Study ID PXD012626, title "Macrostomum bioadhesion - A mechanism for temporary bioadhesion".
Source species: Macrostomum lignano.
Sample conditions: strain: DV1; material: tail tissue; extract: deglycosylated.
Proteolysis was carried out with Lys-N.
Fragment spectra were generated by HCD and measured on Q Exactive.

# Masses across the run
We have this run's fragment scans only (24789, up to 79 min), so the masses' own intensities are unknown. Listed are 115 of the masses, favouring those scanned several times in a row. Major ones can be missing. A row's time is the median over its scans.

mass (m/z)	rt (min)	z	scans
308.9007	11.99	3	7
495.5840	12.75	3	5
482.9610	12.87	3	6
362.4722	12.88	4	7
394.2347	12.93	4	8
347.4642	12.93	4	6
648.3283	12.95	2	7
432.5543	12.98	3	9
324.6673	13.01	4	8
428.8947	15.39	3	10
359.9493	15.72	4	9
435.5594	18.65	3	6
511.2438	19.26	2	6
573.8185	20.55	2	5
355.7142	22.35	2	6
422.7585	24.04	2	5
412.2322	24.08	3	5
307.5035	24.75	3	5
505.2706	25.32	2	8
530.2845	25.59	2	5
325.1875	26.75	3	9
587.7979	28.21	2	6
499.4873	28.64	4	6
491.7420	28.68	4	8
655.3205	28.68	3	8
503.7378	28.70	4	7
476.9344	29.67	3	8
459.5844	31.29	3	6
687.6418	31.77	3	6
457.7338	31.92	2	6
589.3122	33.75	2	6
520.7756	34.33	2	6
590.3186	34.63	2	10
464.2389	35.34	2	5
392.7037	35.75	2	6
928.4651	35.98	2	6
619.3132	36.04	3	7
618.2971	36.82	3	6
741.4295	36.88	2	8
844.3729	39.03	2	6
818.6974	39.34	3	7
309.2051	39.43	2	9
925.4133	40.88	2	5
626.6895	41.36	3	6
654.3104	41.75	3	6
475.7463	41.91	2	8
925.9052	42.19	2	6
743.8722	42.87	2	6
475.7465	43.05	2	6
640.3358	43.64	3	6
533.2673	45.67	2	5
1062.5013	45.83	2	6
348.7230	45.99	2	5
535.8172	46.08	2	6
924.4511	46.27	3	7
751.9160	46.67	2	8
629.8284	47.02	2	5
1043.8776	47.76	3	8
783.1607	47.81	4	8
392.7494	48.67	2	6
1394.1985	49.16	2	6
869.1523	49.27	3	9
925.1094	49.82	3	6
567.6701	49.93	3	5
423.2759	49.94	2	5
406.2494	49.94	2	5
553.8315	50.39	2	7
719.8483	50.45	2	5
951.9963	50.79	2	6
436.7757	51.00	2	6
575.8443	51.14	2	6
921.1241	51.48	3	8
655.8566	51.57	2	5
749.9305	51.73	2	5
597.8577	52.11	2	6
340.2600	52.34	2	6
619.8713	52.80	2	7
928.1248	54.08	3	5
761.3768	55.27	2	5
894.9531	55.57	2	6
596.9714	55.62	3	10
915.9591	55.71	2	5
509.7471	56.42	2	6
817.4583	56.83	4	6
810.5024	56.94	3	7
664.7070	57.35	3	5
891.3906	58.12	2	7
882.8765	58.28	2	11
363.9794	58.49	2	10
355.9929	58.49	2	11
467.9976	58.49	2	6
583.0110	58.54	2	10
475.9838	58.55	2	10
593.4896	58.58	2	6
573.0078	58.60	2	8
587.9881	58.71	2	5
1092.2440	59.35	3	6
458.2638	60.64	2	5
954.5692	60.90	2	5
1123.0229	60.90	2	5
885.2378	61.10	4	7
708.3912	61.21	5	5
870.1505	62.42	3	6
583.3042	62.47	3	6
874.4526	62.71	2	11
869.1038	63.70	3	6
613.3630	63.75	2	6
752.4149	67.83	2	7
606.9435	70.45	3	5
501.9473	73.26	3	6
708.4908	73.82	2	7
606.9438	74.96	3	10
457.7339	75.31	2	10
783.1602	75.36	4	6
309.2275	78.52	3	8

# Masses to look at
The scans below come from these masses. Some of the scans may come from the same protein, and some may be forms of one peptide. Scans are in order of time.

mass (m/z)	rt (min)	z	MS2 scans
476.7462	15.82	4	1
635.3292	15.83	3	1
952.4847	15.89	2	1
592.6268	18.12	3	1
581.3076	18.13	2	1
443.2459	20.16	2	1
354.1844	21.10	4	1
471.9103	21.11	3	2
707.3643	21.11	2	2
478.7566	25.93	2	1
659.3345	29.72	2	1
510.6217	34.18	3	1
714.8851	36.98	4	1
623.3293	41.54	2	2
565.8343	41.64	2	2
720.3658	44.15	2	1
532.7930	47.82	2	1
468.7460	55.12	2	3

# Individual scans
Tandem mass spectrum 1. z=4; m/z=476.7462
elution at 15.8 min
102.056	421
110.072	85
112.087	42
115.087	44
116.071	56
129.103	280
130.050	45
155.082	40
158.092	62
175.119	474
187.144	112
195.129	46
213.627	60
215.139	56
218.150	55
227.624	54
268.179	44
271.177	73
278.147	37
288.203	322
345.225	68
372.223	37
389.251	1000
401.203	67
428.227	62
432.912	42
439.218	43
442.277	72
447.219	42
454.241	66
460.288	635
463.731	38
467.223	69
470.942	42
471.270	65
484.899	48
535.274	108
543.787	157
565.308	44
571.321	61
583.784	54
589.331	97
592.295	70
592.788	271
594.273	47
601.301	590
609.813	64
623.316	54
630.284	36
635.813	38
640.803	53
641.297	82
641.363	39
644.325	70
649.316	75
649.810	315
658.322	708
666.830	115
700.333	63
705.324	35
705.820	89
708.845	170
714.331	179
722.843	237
Proposed peptide: KRGETSGRVDDNEATIR 99%
Interpreted peaks:
mz,ion
175.119,y1+
288.203,y2+
389.251,y3+
195.129,y3++
460.288,y4+
589.331,y5+
467.223,y8++
623.316,y11++
666.830,y12++
471.270,b4+
543.787,b10++
601.301,b11++
401.203,b11+++
658.322,b12++
439.218,b12+++
722.843,b13++
158.092,y1-NH3+
271.177,y2-NH3+
372.223,y3-NH3+
442.277,y4-H2O+
571.321,y5-H2O+
708.845,y13-NH3++
268.179,b2-NH3+
454.241,b4-NH3+
227.624,b4-NH3++
278.147,b5-NH3++
428.227,b8-NH3++
535.274,b10-NH3++
592.295,b11-H2O++
592.788,b11-NH3++
649.316,b12-H2O++
649.810,b12-NH3++
714.331,b13-NH3++
187.144,internal TI-CO
215.139,internal TI
102.056,Imm-E
112.087,Imm-R-NH3

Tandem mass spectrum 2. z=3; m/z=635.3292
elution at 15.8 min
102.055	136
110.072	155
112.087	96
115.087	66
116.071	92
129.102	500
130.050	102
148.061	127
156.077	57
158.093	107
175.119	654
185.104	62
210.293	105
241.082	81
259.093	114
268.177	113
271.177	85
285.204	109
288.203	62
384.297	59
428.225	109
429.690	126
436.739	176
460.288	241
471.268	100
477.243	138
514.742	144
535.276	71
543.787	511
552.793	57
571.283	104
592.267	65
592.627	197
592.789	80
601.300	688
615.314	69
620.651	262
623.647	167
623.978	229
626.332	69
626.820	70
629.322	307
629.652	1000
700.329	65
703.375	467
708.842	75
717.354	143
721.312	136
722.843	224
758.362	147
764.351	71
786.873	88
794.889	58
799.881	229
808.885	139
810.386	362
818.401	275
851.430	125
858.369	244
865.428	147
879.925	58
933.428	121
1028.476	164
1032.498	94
Same neutral mass as scan 1, at another charge and at about the same time. The peaks in common include that scan's b4+, b10++, b11++, b13++, y1+, y2+ and y4+.
Proposed peptide: KRGETSGRVDDNEATIR 90%
Interpreted peaks:
mz,ion
175.119,y1+
288.203,y2+
460.288,y4+
703.375,y6+
818.401,y7+
933.428,y8+
1032.498,y9+
717.354,y13++
810.386,y15++
592.627,y16+++
285.204,b2+
471.268,b4+
436.739,b8++
543.787,b10++
601.300,b11++
722.843,b13++
758.362,b14++
808.885,b15++
865.428,b16++
158.093,y1-NH3+
271.177,y2-NH3+
708.842,y13-NH3++
879.925,y16-NH3++
268.177,b2-NH3+
428.225,b8-NH3++
535.276,b10-NH3++
592.789,b11-NH3++
799.881,b15-H2O++
629.322,p-H2O+++
629.652,p-NH3+++
102.055,Imm-E
112.087,Imm-R-NH3
Probable second peptide in the scan: KLGIHEDSTNR [z=2] - y4+ 477.243, y5+ 592.267, y6+ 721.312, y7+ 858.369, y9+ 1028.476

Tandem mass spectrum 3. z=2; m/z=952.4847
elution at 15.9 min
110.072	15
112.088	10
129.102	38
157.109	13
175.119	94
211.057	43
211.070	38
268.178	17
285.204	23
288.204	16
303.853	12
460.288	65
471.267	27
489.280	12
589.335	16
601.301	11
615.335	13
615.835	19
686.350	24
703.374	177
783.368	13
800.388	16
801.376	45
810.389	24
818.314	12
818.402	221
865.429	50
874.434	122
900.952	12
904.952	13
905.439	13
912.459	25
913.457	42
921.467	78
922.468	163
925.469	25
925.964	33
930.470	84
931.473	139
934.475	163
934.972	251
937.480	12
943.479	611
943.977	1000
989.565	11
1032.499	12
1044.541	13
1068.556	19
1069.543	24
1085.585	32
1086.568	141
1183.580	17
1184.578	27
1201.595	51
Same neutral mass as scan 1, in a different charge state and at about the same time. Shared peaks include scan 1's b4+, b11++, y1+, y2+, y4+ and y5+.
Proposed peptide: KRGETSGRVDDNEATIR 99%
Interpreted peaks:
mz,ion
175.119,y1+
288.204,y2+
460.288,y4+
589.335,y5+
703.374,y6+
818.402,y7+
1032.499,y9+
810.389,y15++
285.204,b2+
471.267,b4+
1086.568,b10+
1201.595,b11+
601.301,b11++
865.429,b16++
157.109,y1-H2O+
686.350,y6-NH3+
800.388,y7-H2O+
801.376,y7-NH3+
268.178,b2-NH3+
1068.556,b10-H2O+
1069.543,b10-NH3+
1183.580,b11-H2O+
1184.578,b11-NH3+
943.479,p-H2O++
943.977,p-NH3++
112.088,Imm-R-NH3

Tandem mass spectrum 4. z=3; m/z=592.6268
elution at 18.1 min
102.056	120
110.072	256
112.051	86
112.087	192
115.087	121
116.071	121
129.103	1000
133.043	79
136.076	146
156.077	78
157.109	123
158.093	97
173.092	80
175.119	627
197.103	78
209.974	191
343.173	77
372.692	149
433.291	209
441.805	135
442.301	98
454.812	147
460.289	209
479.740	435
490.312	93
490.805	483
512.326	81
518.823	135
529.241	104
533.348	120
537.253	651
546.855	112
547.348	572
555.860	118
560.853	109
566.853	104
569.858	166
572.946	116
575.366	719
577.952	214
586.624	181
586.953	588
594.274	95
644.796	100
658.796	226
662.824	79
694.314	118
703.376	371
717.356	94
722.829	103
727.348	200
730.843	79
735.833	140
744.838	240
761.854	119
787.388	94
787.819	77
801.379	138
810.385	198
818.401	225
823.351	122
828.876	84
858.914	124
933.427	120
Relative to scan 3, the neutral mass is about 128.10 Da lighter. Shared peaks include scan 3's y1+, y4+, y6+, y7+ and y15++. Shifted by that mass, divided by the ion's charge: that scan's b4+ to 343.173 (b3+ here), b11++ to 537.253 (b10++ here), b16++ to 801.379 (b15++ here).
Proposed peptide: RGETSGRVDDNEATIR 99%
Interpreted peaks:
mz,ion
175.119,y1+
460.289,y4+
703.376,y6+
818.401,y7+
933.427,y8+
717.356,y13++
810.385,y15++
343.173,b3+
372.692,b7++
479.740,b9++
537.253,b10++
594.274,b11++
658.796,b12++
694.314,b13++
744.838,b14++
801.379,b15++
157.109,y1-H2O+
158.093,y1-NH3+
197.103,b2-NH3+
727.348,b7-NH3+
735.833,b14-H2O++
586.624,p-H2O+++
586.953,p-NH3+++
173.092,internal AT
102.056,Imm-E
112.087,Imm-R-NH3

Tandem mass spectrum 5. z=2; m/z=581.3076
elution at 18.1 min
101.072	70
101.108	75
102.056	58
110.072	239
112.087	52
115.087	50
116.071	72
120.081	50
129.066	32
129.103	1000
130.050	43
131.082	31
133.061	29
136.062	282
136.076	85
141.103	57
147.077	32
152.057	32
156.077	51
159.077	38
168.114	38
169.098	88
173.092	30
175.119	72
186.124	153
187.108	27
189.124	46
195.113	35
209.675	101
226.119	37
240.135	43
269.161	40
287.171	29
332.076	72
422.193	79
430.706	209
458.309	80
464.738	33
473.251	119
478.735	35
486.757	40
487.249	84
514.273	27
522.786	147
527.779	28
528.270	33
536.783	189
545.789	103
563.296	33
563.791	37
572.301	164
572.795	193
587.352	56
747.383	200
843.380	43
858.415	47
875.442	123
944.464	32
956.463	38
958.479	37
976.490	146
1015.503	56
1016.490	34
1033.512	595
Proposed peptide: KGTQC[Carbamidomethyl]ERIVA 99%
Interpreted peaks:
mz,ion
189.124,y2+
458.309,y4+
587.352,y5+
747.383,y6+
875.442,y7+
976.490,y8+
1033.512,y9+
186.124,b2+
287.171,b3+
430.706,b7++
487.249,b8++
536.783,b9++
858.415,y7-NH3+
958.479,y8-H2O+
1015.503,y9-H2O+
1016.490,y9-NH3+
168.114,b2-H2O+
169.098,b2-NH3+
269.161,b3-H2O+
843.380,b7-NH3+
422.193,b7-NH3++
956.463,b8-NH3+
478.735,b8-NH3++
527.779,b9-H2O++
528.270,b9-NH3++
101.108,a1+
572.301,p-H2O++
572.795,p-NH3++
131.082,internal GT-CO
159.077,internal GT
101.072,Imm-Q
102.056,Imm-E
112.087,Imm-R-NH3

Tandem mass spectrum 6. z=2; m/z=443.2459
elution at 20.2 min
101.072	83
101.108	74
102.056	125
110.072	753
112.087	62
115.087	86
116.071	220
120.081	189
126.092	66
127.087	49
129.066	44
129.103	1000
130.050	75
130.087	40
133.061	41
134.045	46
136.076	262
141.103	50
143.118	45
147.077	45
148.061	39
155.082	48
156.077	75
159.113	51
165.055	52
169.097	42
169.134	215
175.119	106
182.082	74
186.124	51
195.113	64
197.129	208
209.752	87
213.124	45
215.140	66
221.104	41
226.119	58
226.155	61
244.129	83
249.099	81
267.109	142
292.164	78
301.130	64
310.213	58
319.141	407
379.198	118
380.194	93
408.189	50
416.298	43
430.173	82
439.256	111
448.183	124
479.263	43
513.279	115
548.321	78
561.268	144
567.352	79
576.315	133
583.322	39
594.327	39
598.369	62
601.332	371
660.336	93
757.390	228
Proposed peptide: KPVIEHY 99%
Interpreted peaks:
mz,ion
182.082,y1+
319.141,y2+
448.183,y3+
561.268,y4+
660.336,y5+
757.390,y6+
379.198,y6++
226.155,b2+
567.352,b5+
301.130,y2-H2O+
430.173,y3-H2O+
101.108,a1+
310.213,internal PVI
380.194,internal IEH
439.256,internal PVIE
479.263,internal VIEH
576.315,internal PVIEH
102.056,Imm-E
110.072,Imm-H
136.076,Imm-Y

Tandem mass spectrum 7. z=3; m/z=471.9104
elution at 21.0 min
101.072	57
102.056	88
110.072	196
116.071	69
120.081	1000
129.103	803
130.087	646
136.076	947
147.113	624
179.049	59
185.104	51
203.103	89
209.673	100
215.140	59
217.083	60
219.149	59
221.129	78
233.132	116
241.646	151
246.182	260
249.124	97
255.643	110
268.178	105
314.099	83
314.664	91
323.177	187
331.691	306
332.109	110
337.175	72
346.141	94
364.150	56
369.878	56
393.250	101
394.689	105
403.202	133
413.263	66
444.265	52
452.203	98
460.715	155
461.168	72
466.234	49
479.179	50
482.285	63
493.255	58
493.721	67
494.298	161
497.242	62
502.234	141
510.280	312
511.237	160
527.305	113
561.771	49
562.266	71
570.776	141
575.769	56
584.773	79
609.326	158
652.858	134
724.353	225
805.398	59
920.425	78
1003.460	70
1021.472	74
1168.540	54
Proposed peptide: KRQNYDDTFVK 99%
Interpreted peaks:
mz,ion
147.113,y1+
246.182,y2+
393.250,y3+
494.298,y4+
609.326,y5+
724.353,y6+
413.263,b3+
527.305,b4+
805.398,b6+
403.202,b6++
920.425,b7+
460.715,b7++
1021.472,b8+
511.237,b8++
1168.540,b9+
584.773,b9++
129.103,y1-H2O+
130.087,y1-NH3+
268.178,b2-NH3+
510.280,b4-NH3+
255.643,b4-NH3++
337.175,b5-NH3++
394.689,b6-NH3++
452.203,b7-NH3++
1003.460,b8-H2O+
502.234,b8-H2O++
575.769,b9-H2O++
466.234,p-NH3+++
217.083,internal DT
221.129,internal TF-CO
249.124,internal TF
314.099,internal DDT-H2O
332.109,internal DDT
346.141,internal DTF-H2O
364.150,internal DTF
479.179,internal DDTF
101.072,Imm-Q
120.081,Imm-F
136.076,Imm-Y

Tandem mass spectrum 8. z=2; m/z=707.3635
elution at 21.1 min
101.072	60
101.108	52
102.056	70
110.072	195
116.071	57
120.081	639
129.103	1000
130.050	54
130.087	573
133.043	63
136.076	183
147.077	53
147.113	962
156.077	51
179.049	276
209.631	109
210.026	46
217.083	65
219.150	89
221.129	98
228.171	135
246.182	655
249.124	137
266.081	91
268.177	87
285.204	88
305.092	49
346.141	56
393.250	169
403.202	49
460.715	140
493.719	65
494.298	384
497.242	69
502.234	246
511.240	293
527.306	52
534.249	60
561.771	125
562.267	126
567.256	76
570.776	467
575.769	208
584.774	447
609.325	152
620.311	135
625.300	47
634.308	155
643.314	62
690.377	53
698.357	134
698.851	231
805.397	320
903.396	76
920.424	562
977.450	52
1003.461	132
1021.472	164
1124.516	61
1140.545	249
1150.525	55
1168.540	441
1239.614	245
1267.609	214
The same neutral mass as scan 7, at another charge and at about the same time. Shared peaks include that scan's b8++, b9+, b9++, y1+, y2+, y3+, y4+ and y5+.
Proposed peptide: KRQNYDDTFVK 99%
Interpreted peaks:
mz,ion
147.113,y1+
246.182,y2+
393.250,y3+
494.298,y4+
609.325,y5+
643.314,y10++
285.204,b2+
527.306,b4+
805.397,b6+
403.202,b6++
920.424,b7+
460.715,b7++
1021.472,b8+
511.240,b8++
1168.540,b9+
584.774,b9++
1267.609,b10+
634.308,b10++
129.103,y1-H2O+
130.087,y1-NH3+
228.171,y2-H2O+
268.177,b2-NH3+
903.396,b7-NH3+
1003.461,b8-H2O+
502.234,b8-H2O++
1150.525,b9-H2O+
575.769,b9-H2O++
625.300,b10-H2O++
101.108,a1+
1140.545,a9+
1239.614,a10+
698.357,p-H2O++
698.851,p-NH3++
217.083,internal DT
221.129,internal TF-CO
249.124,internal TF
101.072,Imm-Q
120.081,Imm-F
136.076,Imm-Y

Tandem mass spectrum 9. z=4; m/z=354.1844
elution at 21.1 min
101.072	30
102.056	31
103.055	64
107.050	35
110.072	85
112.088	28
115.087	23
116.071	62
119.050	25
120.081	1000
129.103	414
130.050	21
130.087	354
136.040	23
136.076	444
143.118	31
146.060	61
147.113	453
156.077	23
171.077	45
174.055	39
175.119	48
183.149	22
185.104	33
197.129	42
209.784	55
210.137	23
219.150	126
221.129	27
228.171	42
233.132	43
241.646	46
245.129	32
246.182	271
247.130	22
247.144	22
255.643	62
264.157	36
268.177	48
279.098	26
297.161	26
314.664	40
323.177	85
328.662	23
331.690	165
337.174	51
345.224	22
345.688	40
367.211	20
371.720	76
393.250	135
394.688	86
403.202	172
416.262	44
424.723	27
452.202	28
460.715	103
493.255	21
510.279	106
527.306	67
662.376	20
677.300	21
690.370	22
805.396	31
The same neutral mass as scan 7, at another charge and at about the same time. The peaks in common include that scan's b4+, b6+, b6++, b7++, y1+, y2+ and y3+.
Proposed peptide: KRQNYDDTFVK 99%
Interpreted peaks:
mz,ion
147.113,y1+
246.182,y2+
393.250,y3+
197.129,y3++
527.306,b4+
264.157,b4++
690.370,b5+
345.688,b5++
805.396,b6+
403.202,b6++
460.715,b7++
129.103,y1-H2O+
130.087,y1-NH3+
228.171,y2-H2O+
268.177,b2-NH3+
510.279,b4-NH3+
255.643,b4-NH3++
337.174,b5-NH3++
394.688,b6-NH3++
452.202,b7-NH3++
662.376,a5+
219.150,internal FV-CO
247.144,internal FV
279.098,internal YD
101.072,Imm-Q
112.088,Imm-R-NH3
120.081,Imm-F
136.076,Imm-Y

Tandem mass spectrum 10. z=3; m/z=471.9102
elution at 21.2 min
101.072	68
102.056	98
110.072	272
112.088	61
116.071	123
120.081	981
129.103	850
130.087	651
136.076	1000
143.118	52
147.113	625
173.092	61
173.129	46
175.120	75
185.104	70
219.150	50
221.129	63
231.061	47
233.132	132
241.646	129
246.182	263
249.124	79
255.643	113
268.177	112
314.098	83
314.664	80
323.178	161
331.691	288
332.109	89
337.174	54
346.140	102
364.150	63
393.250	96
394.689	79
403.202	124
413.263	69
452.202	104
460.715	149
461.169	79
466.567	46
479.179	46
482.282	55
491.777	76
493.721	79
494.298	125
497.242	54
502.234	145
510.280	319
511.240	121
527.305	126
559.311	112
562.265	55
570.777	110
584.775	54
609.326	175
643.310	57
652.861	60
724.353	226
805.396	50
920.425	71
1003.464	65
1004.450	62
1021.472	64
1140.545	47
Same neutral mass as scan 9, at another charge and at about the same time. The peaks in common include scan 9's b4+, b6+, b6++, b7++, y1+, y2+ and y3+.
Proposed peptide: KRQNYDDTFVK 99%
Interpreted peaks:
mz,ion
147.113,y1+
246.182,y2+
393.250,y3+
494.298,y4+
609.326,y5+
724.353,y6+
643.310,y10++
413.263,b3+
527.305,b4+
805.396,b6+
403.202,b6++
920.425,b7+
460.715,b7++
1021.472,b8+
511.240,b8++
584.775,b9++
129.103,y1-H2O+
130.087,y1-NH3+
268.177,b2-NH3+
510.280,b4-NH3+
255.643,b4-NH3++
337.174,b5-NH3++
394.689,b6-NH3++
452.202,b7-NH3++
1003.464,b8-H2O+
1004.450,b8-NH3+
502.234,b8-H2O++
221.129,internal TF-CO
231.061,internal DD
249.124,internal TF
314.098,internal DDT-H2O
332.109,internal DDT
346.140,internal DTF-H2O
364.150,internal DTF
479.179,internal DDTF
101.072,Imm-Q
112.088,Imm-R-NH3
120.081,Imm-F
136.076,Imm-Y

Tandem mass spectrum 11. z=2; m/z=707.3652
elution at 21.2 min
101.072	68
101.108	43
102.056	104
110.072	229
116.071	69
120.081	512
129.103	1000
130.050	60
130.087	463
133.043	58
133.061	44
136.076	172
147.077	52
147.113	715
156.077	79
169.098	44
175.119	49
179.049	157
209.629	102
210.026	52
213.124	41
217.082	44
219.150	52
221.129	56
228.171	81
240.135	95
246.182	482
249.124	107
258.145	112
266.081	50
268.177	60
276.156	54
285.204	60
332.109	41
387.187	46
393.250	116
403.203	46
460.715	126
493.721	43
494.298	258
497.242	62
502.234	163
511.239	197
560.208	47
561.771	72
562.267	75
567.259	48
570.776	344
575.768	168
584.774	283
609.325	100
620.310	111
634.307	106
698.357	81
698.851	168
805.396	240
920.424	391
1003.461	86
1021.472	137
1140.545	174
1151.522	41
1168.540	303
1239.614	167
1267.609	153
Same precursor as scan 8 and at about the same time. Shared peaks include scan 8's b9++, b10+, b10++, y1+, y2+, y3+, y4+ and y5+.
Proposed peptide: KRQNYDDTFVK 90%
Interpreted peaks:
mz,ion
147.113,y1+
246.182,y2+
393.250,y3+
494.298,y4+
609.325,y5+
285.204,b2+
805.396,b6+
403.203,b6++
920.424,b7+
460.715,b7++
1021.472,b8+
511.239,b8++
1168.540,b9+
584.774,b9++
1267.609,b10+
634.307,b10++
129.103,y1-H2O+
130.087,y1-NH3+
228.171,y2-H2O+
268.177,b2-NH3+
1003.461,b8-H2O+
502.234,b8-H2O++
1151.522,b9-NH3+
575.768,b9-H2O++
101.108,a1+
1140.545,a9+
1239.614,a10+
698.357,p-H2O++
698.851,p-NH3++
217.082,internal DT
221.129,internal TF-CO
249.124,internal TF
332.109,internal DDT
101.072,Imm-Q
120.081,Imm-F
136.076,Imm-Y

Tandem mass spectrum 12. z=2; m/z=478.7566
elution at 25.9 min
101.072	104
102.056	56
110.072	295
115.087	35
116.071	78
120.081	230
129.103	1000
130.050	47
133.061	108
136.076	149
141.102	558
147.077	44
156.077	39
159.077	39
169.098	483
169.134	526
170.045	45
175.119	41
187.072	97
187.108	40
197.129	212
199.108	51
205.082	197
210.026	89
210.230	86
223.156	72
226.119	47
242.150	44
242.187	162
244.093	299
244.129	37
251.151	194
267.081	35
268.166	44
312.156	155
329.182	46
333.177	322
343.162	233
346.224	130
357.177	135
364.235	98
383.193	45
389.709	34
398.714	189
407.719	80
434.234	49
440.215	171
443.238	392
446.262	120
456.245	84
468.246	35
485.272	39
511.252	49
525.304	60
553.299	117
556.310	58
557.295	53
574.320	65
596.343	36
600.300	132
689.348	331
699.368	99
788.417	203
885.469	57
Proposed peptide: APVDQLKDA 99%
Interpreted peaks:
mz,ion
205.082,y2+
333.177,y3+
446.262,y4+
574.320,y5+
689.348,y6+
788.417,y7+
885.469,y8+
443.238,y8++
169.098,b2+
268.166,b3+
383.193,b4+
511.252,b5+
434.234,b8++
187.072,y2-H2O+
556.310,y5-H2O+
557.295,y5-NH3+
141.102,a2+
312.156,internal PVD
343.162,internal VDQ
357.177,internal DQL
440.215,internal PVDQ
456.245,internal VDQL
485.272,internal DQLK
553.299,internal PVDQL
101.072,Imm-Q

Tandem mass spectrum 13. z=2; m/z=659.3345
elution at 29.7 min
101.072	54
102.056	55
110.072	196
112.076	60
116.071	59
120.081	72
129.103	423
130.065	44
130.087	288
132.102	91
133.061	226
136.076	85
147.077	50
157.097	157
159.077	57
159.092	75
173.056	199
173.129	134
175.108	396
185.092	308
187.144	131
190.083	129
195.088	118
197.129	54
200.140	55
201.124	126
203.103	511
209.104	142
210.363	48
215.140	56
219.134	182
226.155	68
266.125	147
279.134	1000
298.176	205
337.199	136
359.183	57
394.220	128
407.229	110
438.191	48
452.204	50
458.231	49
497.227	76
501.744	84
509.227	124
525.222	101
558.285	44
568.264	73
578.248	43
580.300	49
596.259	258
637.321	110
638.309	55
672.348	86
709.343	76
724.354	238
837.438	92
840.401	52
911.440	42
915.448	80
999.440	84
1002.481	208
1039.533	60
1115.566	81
Proposed peptide: unknown

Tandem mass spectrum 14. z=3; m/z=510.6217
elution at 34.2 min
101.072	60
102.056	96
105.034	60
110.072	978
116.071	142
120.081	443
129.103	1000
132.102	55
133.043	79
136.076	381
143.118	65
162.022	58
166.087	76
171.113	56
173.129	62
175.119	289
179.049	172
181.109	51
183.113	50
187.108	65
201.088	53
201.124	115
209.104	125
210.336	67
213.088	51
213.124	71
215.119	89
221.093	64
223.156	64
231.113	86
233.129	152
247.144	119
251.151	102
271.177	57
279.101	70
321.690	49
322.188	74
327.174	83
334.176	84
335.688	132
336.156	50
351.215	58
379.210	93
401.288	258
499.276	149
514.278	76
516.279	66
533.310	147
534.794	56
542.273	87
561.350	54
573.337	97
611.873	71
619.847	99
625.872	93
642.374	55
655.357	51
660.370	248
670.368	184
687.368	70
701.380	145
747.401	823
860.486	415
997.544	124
Proposed peptide: KYGLAHLSSGDLLR 99%
Interpreted peaks:
mz,ion
175.119,y1+
401.288,y3+
573.337,y5+
660.370,y6+
747.401,y7+
860.486,y8+
997.544,y9+
499.276,y9++
534.794,y10++
619.847,y12++
701.380,y13++
533.310,b5+
670.368,b6+
335.688,b6++
271.177,y2-NH3+
516.279,b5-NH3+
327.174,b6-NH3++
642.374,a6+
143.118,internal GL-CO
171.113,internal GL
173.129,internal LS-CO
181.109,internal AH-CO
183.113,internal LS-H2O
201.124,internal LS
209.104,internal AH
221.093,internal YG
223.156,internal HL-CO
251.151,internal HL
322.188,internal LAH
334.176,internal YGL
379.210,internal GLAH
110.072,Imm-H
136.076,Imm-Y

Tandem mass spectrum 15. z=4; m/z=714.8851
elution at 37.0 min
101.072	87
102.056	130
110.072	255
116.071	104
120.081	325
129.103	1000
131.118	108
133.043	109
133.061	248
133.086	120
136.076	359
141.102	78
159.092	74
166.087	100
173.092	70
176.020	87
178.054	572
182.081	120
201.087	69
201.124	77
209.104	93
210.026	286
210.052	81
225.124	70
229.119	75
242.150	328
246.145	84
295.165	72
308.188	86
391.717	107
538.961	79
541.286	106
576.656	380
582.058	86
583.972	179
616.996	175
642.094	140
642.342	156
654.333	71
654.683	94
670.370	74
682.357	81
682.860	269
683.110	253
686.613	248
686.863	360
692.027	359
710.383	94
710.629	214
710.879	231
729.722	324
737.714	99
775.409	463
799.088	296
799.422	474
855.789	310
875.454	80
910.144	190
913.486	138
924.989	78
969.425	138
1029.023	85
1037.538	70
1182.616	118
Proposed peptide: KYGLAHLSSGDLLRAEVASGSERGNRL 90%
Interpreted peaks:
mz,ion
308.188,y5++
538.961,y15+++
576.656,y16+++
1037.538,y20++
692.027,y20+++
729.722,y21+++
775.409,y22+++
799.088,y23+++
855.789,y25+++
642.094,y25++++
910.144,y26+++
682.860,y26++++
670.370,b6+
799.422,y15-NH3++
913.486,y17-NH3++
1029.023,y20-NH3++
710.383,p-H2O++++
710.629,p-NH3++++
242.150,internal GLA
102.056,Imm-E
110.072,Imm-H
136.076,Imm-Y
642.342,y25++++ iso1
683.110,y26++++ iso1
710.879,p-NH3++++ iso1

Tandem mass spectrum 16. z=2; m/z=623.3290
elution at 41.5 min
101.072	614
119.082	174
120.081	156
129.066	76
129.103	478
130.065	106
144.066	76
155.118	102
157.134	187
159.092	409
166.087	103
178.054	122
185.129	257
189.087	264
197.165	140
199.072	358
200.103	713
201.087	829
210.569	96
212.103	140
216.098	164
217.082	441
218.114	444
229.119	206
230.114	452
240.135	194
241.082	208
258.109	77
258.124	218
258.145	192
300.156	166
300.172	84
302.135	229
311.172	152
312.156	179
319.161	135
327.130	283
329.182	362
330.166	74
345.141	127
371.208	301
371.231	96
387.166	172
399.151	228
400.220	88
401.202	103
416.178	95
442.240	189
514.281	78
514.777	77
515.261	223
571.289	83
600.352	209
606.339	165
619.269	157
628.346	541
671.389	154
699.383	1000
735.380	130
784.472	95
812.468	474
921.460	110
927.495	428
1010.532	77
Proposed peptide: KEAWLAIDTQA 99%
Interpreted peaks:
mz,ion
218.114,y2+
319.161,y3+
258.145,b2+
329.182,b3+
515.261,b4+
628.346,b5+
699.383,b6+
812.468,b7+
927.495,b8+
514.777,b9++
200.103,y2-H2O+
201.087,y2-NH3+
302.135,y3-NH3+
416.178,y4-H2O+
240.135,b2-H2O+
311.172,b3-H2O+
312.156,b3-NH3+
1010.532,b9-H2O+
600.352,a5+
671.389,a6+
784.472,a7+
157.134,internal LA-CO
185.129,internal LA
189.087,internal DT-CO
199.072,internal DT-H2O
212.103,internal TQ-H2O
217.082,internal DT
229.119,internal ID
230.114,internal TQ
258.124,internal AW
300.156,internal AID
300.172,internal WL
327.130,internal DTQ-H2O
330.166,internal IDT
345.141,internal DTQ
371.208,internal AWL
387.166,internal EAW
401.202,internal AIDT
101.072,Imm-Q
159.092,Imm-W

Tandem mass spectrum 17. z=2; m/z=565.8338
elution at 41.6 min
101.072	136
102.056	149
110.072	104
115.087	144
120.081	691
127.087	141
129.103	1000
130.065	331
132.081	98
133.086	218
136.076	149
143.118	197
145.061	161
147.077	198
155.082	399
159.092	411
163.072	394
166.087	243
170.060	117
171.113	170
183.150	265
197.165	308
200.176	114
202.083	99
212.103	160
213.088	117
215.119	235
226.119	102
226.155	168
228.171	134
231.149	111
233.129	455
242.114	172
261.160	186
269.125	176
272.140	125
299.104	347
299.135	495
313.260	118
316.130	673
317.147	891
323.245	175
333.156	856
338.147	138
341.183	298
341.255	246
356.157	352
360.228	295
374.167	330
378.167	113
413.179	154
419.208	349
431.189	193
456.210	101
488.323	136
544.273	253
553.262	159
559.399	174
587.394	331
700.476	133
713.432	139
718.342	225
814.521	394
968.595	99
Proposed peptide: KVIFVLGGPGSG 99%
Interpreted peaks:
mz,ion
163.072,y2+
317.147,y4+
374.167,y5+
431.189,y6+
544.273,y7+
228.171,b2+
341.255,b3+
488.323,b4+
587.394,b5+
700.476,b6+
814.521,b8+
968.595,b10+
145.061,y2-H2O+
202.083,y3-H2O+
299.135,y4-H2O+
356.157,y5-H2O+
413.179,y6-H2O+
323.245,b3-H2O+
200.176,a2+
313.260,a3+
559.399,a5+
212.103,internal GGP
242.114,internal PGS
269.125,internal GGPG
360.228,internal VIF
120.081,Imm-F

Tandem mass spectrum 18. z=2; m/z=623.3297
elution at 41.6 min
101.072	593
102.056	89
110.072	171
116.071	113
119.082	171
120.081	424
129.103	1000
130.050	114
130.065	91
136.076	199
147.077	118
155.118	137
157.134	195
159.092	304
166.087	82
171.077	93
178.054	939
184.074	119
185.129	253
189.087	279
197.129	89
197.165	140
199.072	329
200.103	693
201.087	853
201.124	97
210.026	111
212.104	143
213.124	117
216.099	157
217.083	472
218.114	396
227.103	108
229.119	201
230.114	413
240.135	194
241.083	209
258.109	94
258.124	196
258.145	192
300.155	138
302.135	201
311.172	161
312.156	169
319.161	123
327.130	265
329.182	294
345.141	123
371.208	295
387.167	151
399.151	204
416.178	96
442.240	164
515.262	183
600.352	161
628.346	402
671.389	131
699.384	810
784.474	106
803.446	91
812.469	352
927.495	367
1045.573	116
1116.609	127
The same precursor as scan 16 and at about the same time. Shared peaks include scan 16's b3+, b4+, b5+, b6+, b7+, b8+, y2+ and y3+.
Proposed peptide: KEAWLAIDTQA 99%
Interpreted peaks:
mz,ion
218.114,y2+
319.161,y3+
258.145,b2+
329.182,b3+
515.262,b4+
628.346,b5+
699.384,b6+
812.469,b7+
927.495,b8+
200.103,y2-H2O+
201.087,y2-NH3+
302.135,y3-NH3+
416.178,y4-H2O+
240.135,b2-H2O+
311.172,b3-H2O+
312.156,b3-NH3+
600.352,a5+
671.389,a6+
784.474,a7+
300.155,internal AID
327.130,internal DTQ-H2O
345.141,internal DTQ
371.208,internal AWL
387.167,internal EAW
101.072,Imm-Q
102.056,Imm-E
159.092,Imm-W

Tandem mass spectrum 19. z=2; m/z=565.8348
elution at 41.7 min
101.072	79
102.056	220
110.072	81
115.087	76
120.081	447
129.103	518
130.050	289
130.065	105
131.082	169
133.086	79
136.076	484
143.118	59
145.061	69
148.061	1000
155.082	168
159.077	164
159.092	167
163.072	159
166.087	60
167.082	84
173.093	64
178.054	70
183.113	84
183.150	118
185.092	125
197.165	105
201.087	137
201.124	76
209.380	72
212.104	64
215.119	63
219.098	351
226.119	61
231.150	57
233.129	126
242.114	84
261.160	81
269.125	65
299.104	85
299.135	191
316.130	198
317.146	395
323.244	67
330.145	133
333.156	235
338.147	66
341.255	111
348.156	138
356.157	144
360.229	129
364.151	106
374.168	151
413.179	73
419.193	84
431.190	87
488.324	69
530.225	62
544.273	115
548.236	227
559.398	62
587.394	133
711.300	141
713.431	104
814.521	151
Same precursor as scan 17 and at about the same time. Shared peaks include scan 17's b4+, b5+, b8+, y2+, y4+, y5+, y6+ and y7+.
Proposed peptide: KVIFVLGGPGSG 99%
Interpreted peaks:
mz,ion
163.072,y2+
317.146,y4+
374.168,y5+
431.190,y6+
544.273,y7+
341.255,b3+
488.324,b4+
587.394,b5+
814.521,b8+
145.061,y2-H2O+
299.135,y4-H2O+
356.157,y5-H2O+
413.179,y6-H2O+
323.244,b3-H2O+
559.398,a5+
212.104,internal GGP
242.114,internal PGS
269.125,internal GGPG
360.229,internal VIF
120.081,Imm-F
Probable second peptide in the scan: PSYAEYLSAE [z=2] - y1+ 148.061, b2+ 185.092, y2+ 219.098, b3+ 348.156, b4+ 419.193, b5+ 548.236, b6+ 711.300

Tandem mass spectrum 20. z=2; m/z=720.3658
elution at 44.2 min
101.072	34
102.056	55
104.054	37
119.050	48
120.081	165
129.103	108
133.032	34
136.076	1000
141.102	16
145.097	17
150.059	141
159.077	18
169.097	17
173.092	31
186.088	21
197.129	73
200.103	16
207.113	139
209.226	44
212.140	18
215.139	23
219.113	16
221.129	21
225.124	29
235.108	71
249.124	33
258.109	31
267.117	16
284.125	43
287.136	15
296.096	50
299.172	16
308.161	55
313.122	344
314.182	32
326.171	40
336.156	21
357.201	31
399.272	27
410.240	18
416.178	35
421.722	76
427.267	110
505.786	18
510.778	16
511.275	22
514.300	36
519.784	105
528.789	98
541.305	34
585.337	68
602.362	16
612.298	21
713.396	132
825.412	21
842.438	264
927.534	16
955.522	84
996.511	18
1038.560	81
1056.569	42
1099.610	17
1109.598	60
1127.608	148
Proposed peptide: KGQISAQELTAYM 99%
Interpreted peaks:
mz,ion
150.059,y1+
313.122,y2+
314.182,b3+
427.267,b4+
514.300,b5+
585.337,b6+
713.396,b7+
357.201,b7++
842.438,b8+
421.722,b8++
955.522,b9+
1056.569,b10+
528.789,b10++
1127.608,b11+
169.097,b2-NH3+
410.240,b4-NH3+
825.412,b8-NH3+
1038.560,b10-H2O+
519.784,b10-H2O++
1109.598,b11-H2O+
399.272,a4+
927.534,a9+
1099.610,a11+
145.097,internal TA-CO
159.077,internal SA
173.092,internal TA
186.088,internal GQ
197.129,internal LT-H2O
200.103,internal AQ
207.113,internal AY-CO
215.139,internal LT
235.108,internal AY
258.109,internal QE
287.136,internal SAQ
299.172,internal GQI
336.156,internal TAY
416.178,internal SAQE
101.072,Imm-Q
102.056,Imm-E
104.054,Imm-M
136.076,Imm-Y

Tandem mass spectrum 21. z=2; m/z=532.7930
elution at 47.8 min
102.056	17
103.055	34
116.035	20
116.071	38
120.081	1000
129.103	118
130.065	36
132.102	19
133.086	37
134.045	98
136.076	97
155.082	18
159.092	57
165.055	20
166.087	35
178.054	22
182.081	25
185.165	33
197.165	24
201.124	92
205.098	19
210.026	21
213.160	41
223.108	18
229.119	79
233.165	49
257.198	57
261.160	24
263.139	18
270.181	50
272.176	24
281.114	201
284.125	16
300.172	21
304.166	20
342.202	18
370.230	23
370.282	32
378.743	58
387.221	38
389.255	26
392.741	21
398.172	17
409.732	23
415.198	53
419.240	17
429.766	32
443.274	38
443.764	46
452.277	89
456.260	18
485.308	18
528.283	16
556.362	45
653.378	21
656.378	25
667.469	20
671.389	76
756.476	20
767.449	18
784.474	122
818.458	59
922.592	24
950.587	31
Proposed peptide: KKWLDLFD 99%
Interpreted peaks:
mz,ion
134.045,y1+
281.114,y2+
257.198,b2+
443.274,b3+
556.362,b4+
671.389,b5+
784.474,b6+
392.741,b6++
116.035,y1-H2O+
653.378,b5-H2O+
767.449,b6-NH3+
756.476,a6+
201.124,internal LD-CO
229.119,internal LD
233.165,internal LF-CO
261.160,internal LF
272.176,internal WL-CO
300.172,internal WL
342.202,internal LDL
415.198,internal WLD
528.283,internal WLDL
120.081,Imm-F
159.092,Imm-W

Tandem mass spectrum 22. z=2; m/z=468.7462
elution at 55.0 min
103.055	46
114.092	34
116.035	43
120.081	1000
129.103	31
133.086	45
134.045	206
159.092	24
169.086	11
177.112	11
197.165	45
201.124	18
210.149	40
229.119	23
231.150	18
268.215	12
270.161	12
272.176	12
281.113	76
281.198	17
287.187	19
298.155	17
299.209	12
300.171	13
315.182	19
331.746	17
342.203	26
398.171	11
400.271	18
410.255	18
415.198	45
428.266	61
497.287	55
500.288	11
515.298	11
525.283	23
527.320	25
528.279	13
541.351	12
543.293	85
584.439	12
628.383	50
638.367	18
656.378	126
Relative to scan 21, the neutral mass is about 128.09 Da lighter. The peaks in common include scan 21's y1+ and y2+. Moved by the same mass: that scan's b3+ to 315.182 (b2+ here), b4+ to 428.266 (b3+ here), b5+ to 543.293 (b4+ here), b6+ to 656.378 (b5+ here).
Proposed peptide: KWLDLFD 99%
Interpreted peaks:
mz,ion
134.045,y1+
281.113,y2+
315.182,b2+
428.266,b3+
543.293,b4+
656.378,b5+
116.035,y1-H2O+
298.155,b2-NH3+
410.255,b3-H2O+
525.283,b4-H2O+
638.367,b5-H2O+
287.187,a2+
400.271,a3+
515.298,a4+
628.383,a5+
201.124,internal LD-CO
229.119,internal LD
272.176,internal WL-CO
300.171,internal WL
342.203,internal LDL
415.198,internal WLD
528.279,internal WLDL
120.081,Imm-F
159.092,Imm-W

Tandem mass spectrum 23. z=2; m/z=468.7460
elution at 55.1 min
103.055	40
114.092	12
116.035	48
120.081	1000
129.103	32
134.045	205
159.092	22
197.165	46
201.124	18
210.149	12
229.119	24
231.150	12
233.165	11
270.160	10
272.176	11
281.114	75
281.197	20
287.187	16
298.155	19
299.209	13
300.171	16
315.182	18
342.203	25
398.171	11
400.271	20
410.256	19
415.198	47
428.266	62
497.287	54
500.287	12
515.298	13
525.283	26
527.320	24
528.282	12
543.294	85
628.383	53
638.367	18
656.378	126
Same precursor as scan 22 and at about the same time. Recurring here: that scan's b2+, b3+, b4+, b5+, y1+ and y2+.
Proposed peptide: KWLDLFD 99%
Interpreted peaks:
mz,ion
134.045,y1+
281.114,y2+
315.182,b2+
428.266,b3+
543.294,b4+
656.378,b5+
116.035,y1-H2O+
298.155,b2-NH3+
410.256,b3-H2O+
525.283,b4-H2O+
638.367,b5-H2O+
287.187,a2+
400.271,a3+
515.298,a4+
628.383,a5+
201.124,internal LD-CO
229.119,internal LD
272.176,internal WL-CO
300.171,internal WL
342.203,internal LDL
415.198,internal WLD
528.282,internal WLDL
120.081,Imm-F
159.092,Imm-W

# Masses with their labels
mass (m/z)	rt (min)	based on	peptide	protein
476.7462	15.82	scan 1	KRGETSGRVDDNEATIR	adenylate kinase (A0A267DJU2)
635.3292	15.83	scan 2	KRGETSGRVDDNEATIR	adenylate kinase (A0A267DJU2)
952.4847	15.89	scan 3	KRGETSGRVDDNEATIR	adenylate kinase (A0A267DJU2)
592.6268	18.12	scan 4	RGETSGRVDDNEATIR	adenylate kinase (A0A267DJU2)
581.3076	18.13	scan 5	KGTQC[Carbamidomethyl]ERIVA	adenylate kinase (A0A267DJU2)
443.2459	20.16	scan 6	KPVIEHY	adenylate kinase (A0A267DJU2)
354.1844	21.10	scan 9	KRQNYDDTFVK	EF-hand domain-containing protein (A0A267H2Z4)
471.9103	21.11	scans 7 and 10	KRQNYDDTFVK	EF-hand domain-containing protein (A0A267H2Z4)
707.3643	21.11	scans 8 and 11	KRQNYDDTFVK	EF-hand domain-containing protein (A0A267H2Z4)
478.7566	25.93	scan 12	APVDQLKDA	adenylate kinase (A0A267DJU2)
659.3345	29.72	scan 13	unknown	-
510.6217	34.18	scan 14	KYGLAHLSSGDLLR	adenylate kinase (A0A267DJU2)
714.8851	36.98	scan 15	KYGLAHLSSGDLLRAEVASGSERGNRL	adenylate kinase (A0A267DJU2)
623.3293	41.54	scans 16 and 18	KEAWLAIDTQA	EF-hand domain-containing protein (A0A267H2Z4)
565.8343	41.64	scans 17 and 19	KVIFVLGGPGSG	adenylate kinase (A0A267DJU2)
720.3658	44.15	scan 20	KGQISAQELTAYM	EF-hand domain-containing protein (A0A267H2Z4)
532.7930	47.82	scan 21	KKWLDLFD	EF-hand domain-containing protein (A0A267H2Z4)
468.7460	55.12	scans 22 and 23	KWLDLFD	EF-hand domain-containing protein (A0A267H2Z4)

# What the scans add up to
- Scans 1, 2, 3, 4, 5, 6, 12, 14, 15, 17 and 19: 8 peptides of adenylate kinase (BOX15_Mlig009333g1, A0A267DJU2). These scans cover residues 2-59, 134-150 and 161-167 of its 198 residues.
- Scans 7, 8, 9, 10, 11, 16, 18, 20, 21, 22 and 23: 5 peptides of EF-hand domain-containing protein (BOX15_Mlig027993g1, A0A267H2Z4). These scans cover residues 5-46 of its 172 residues.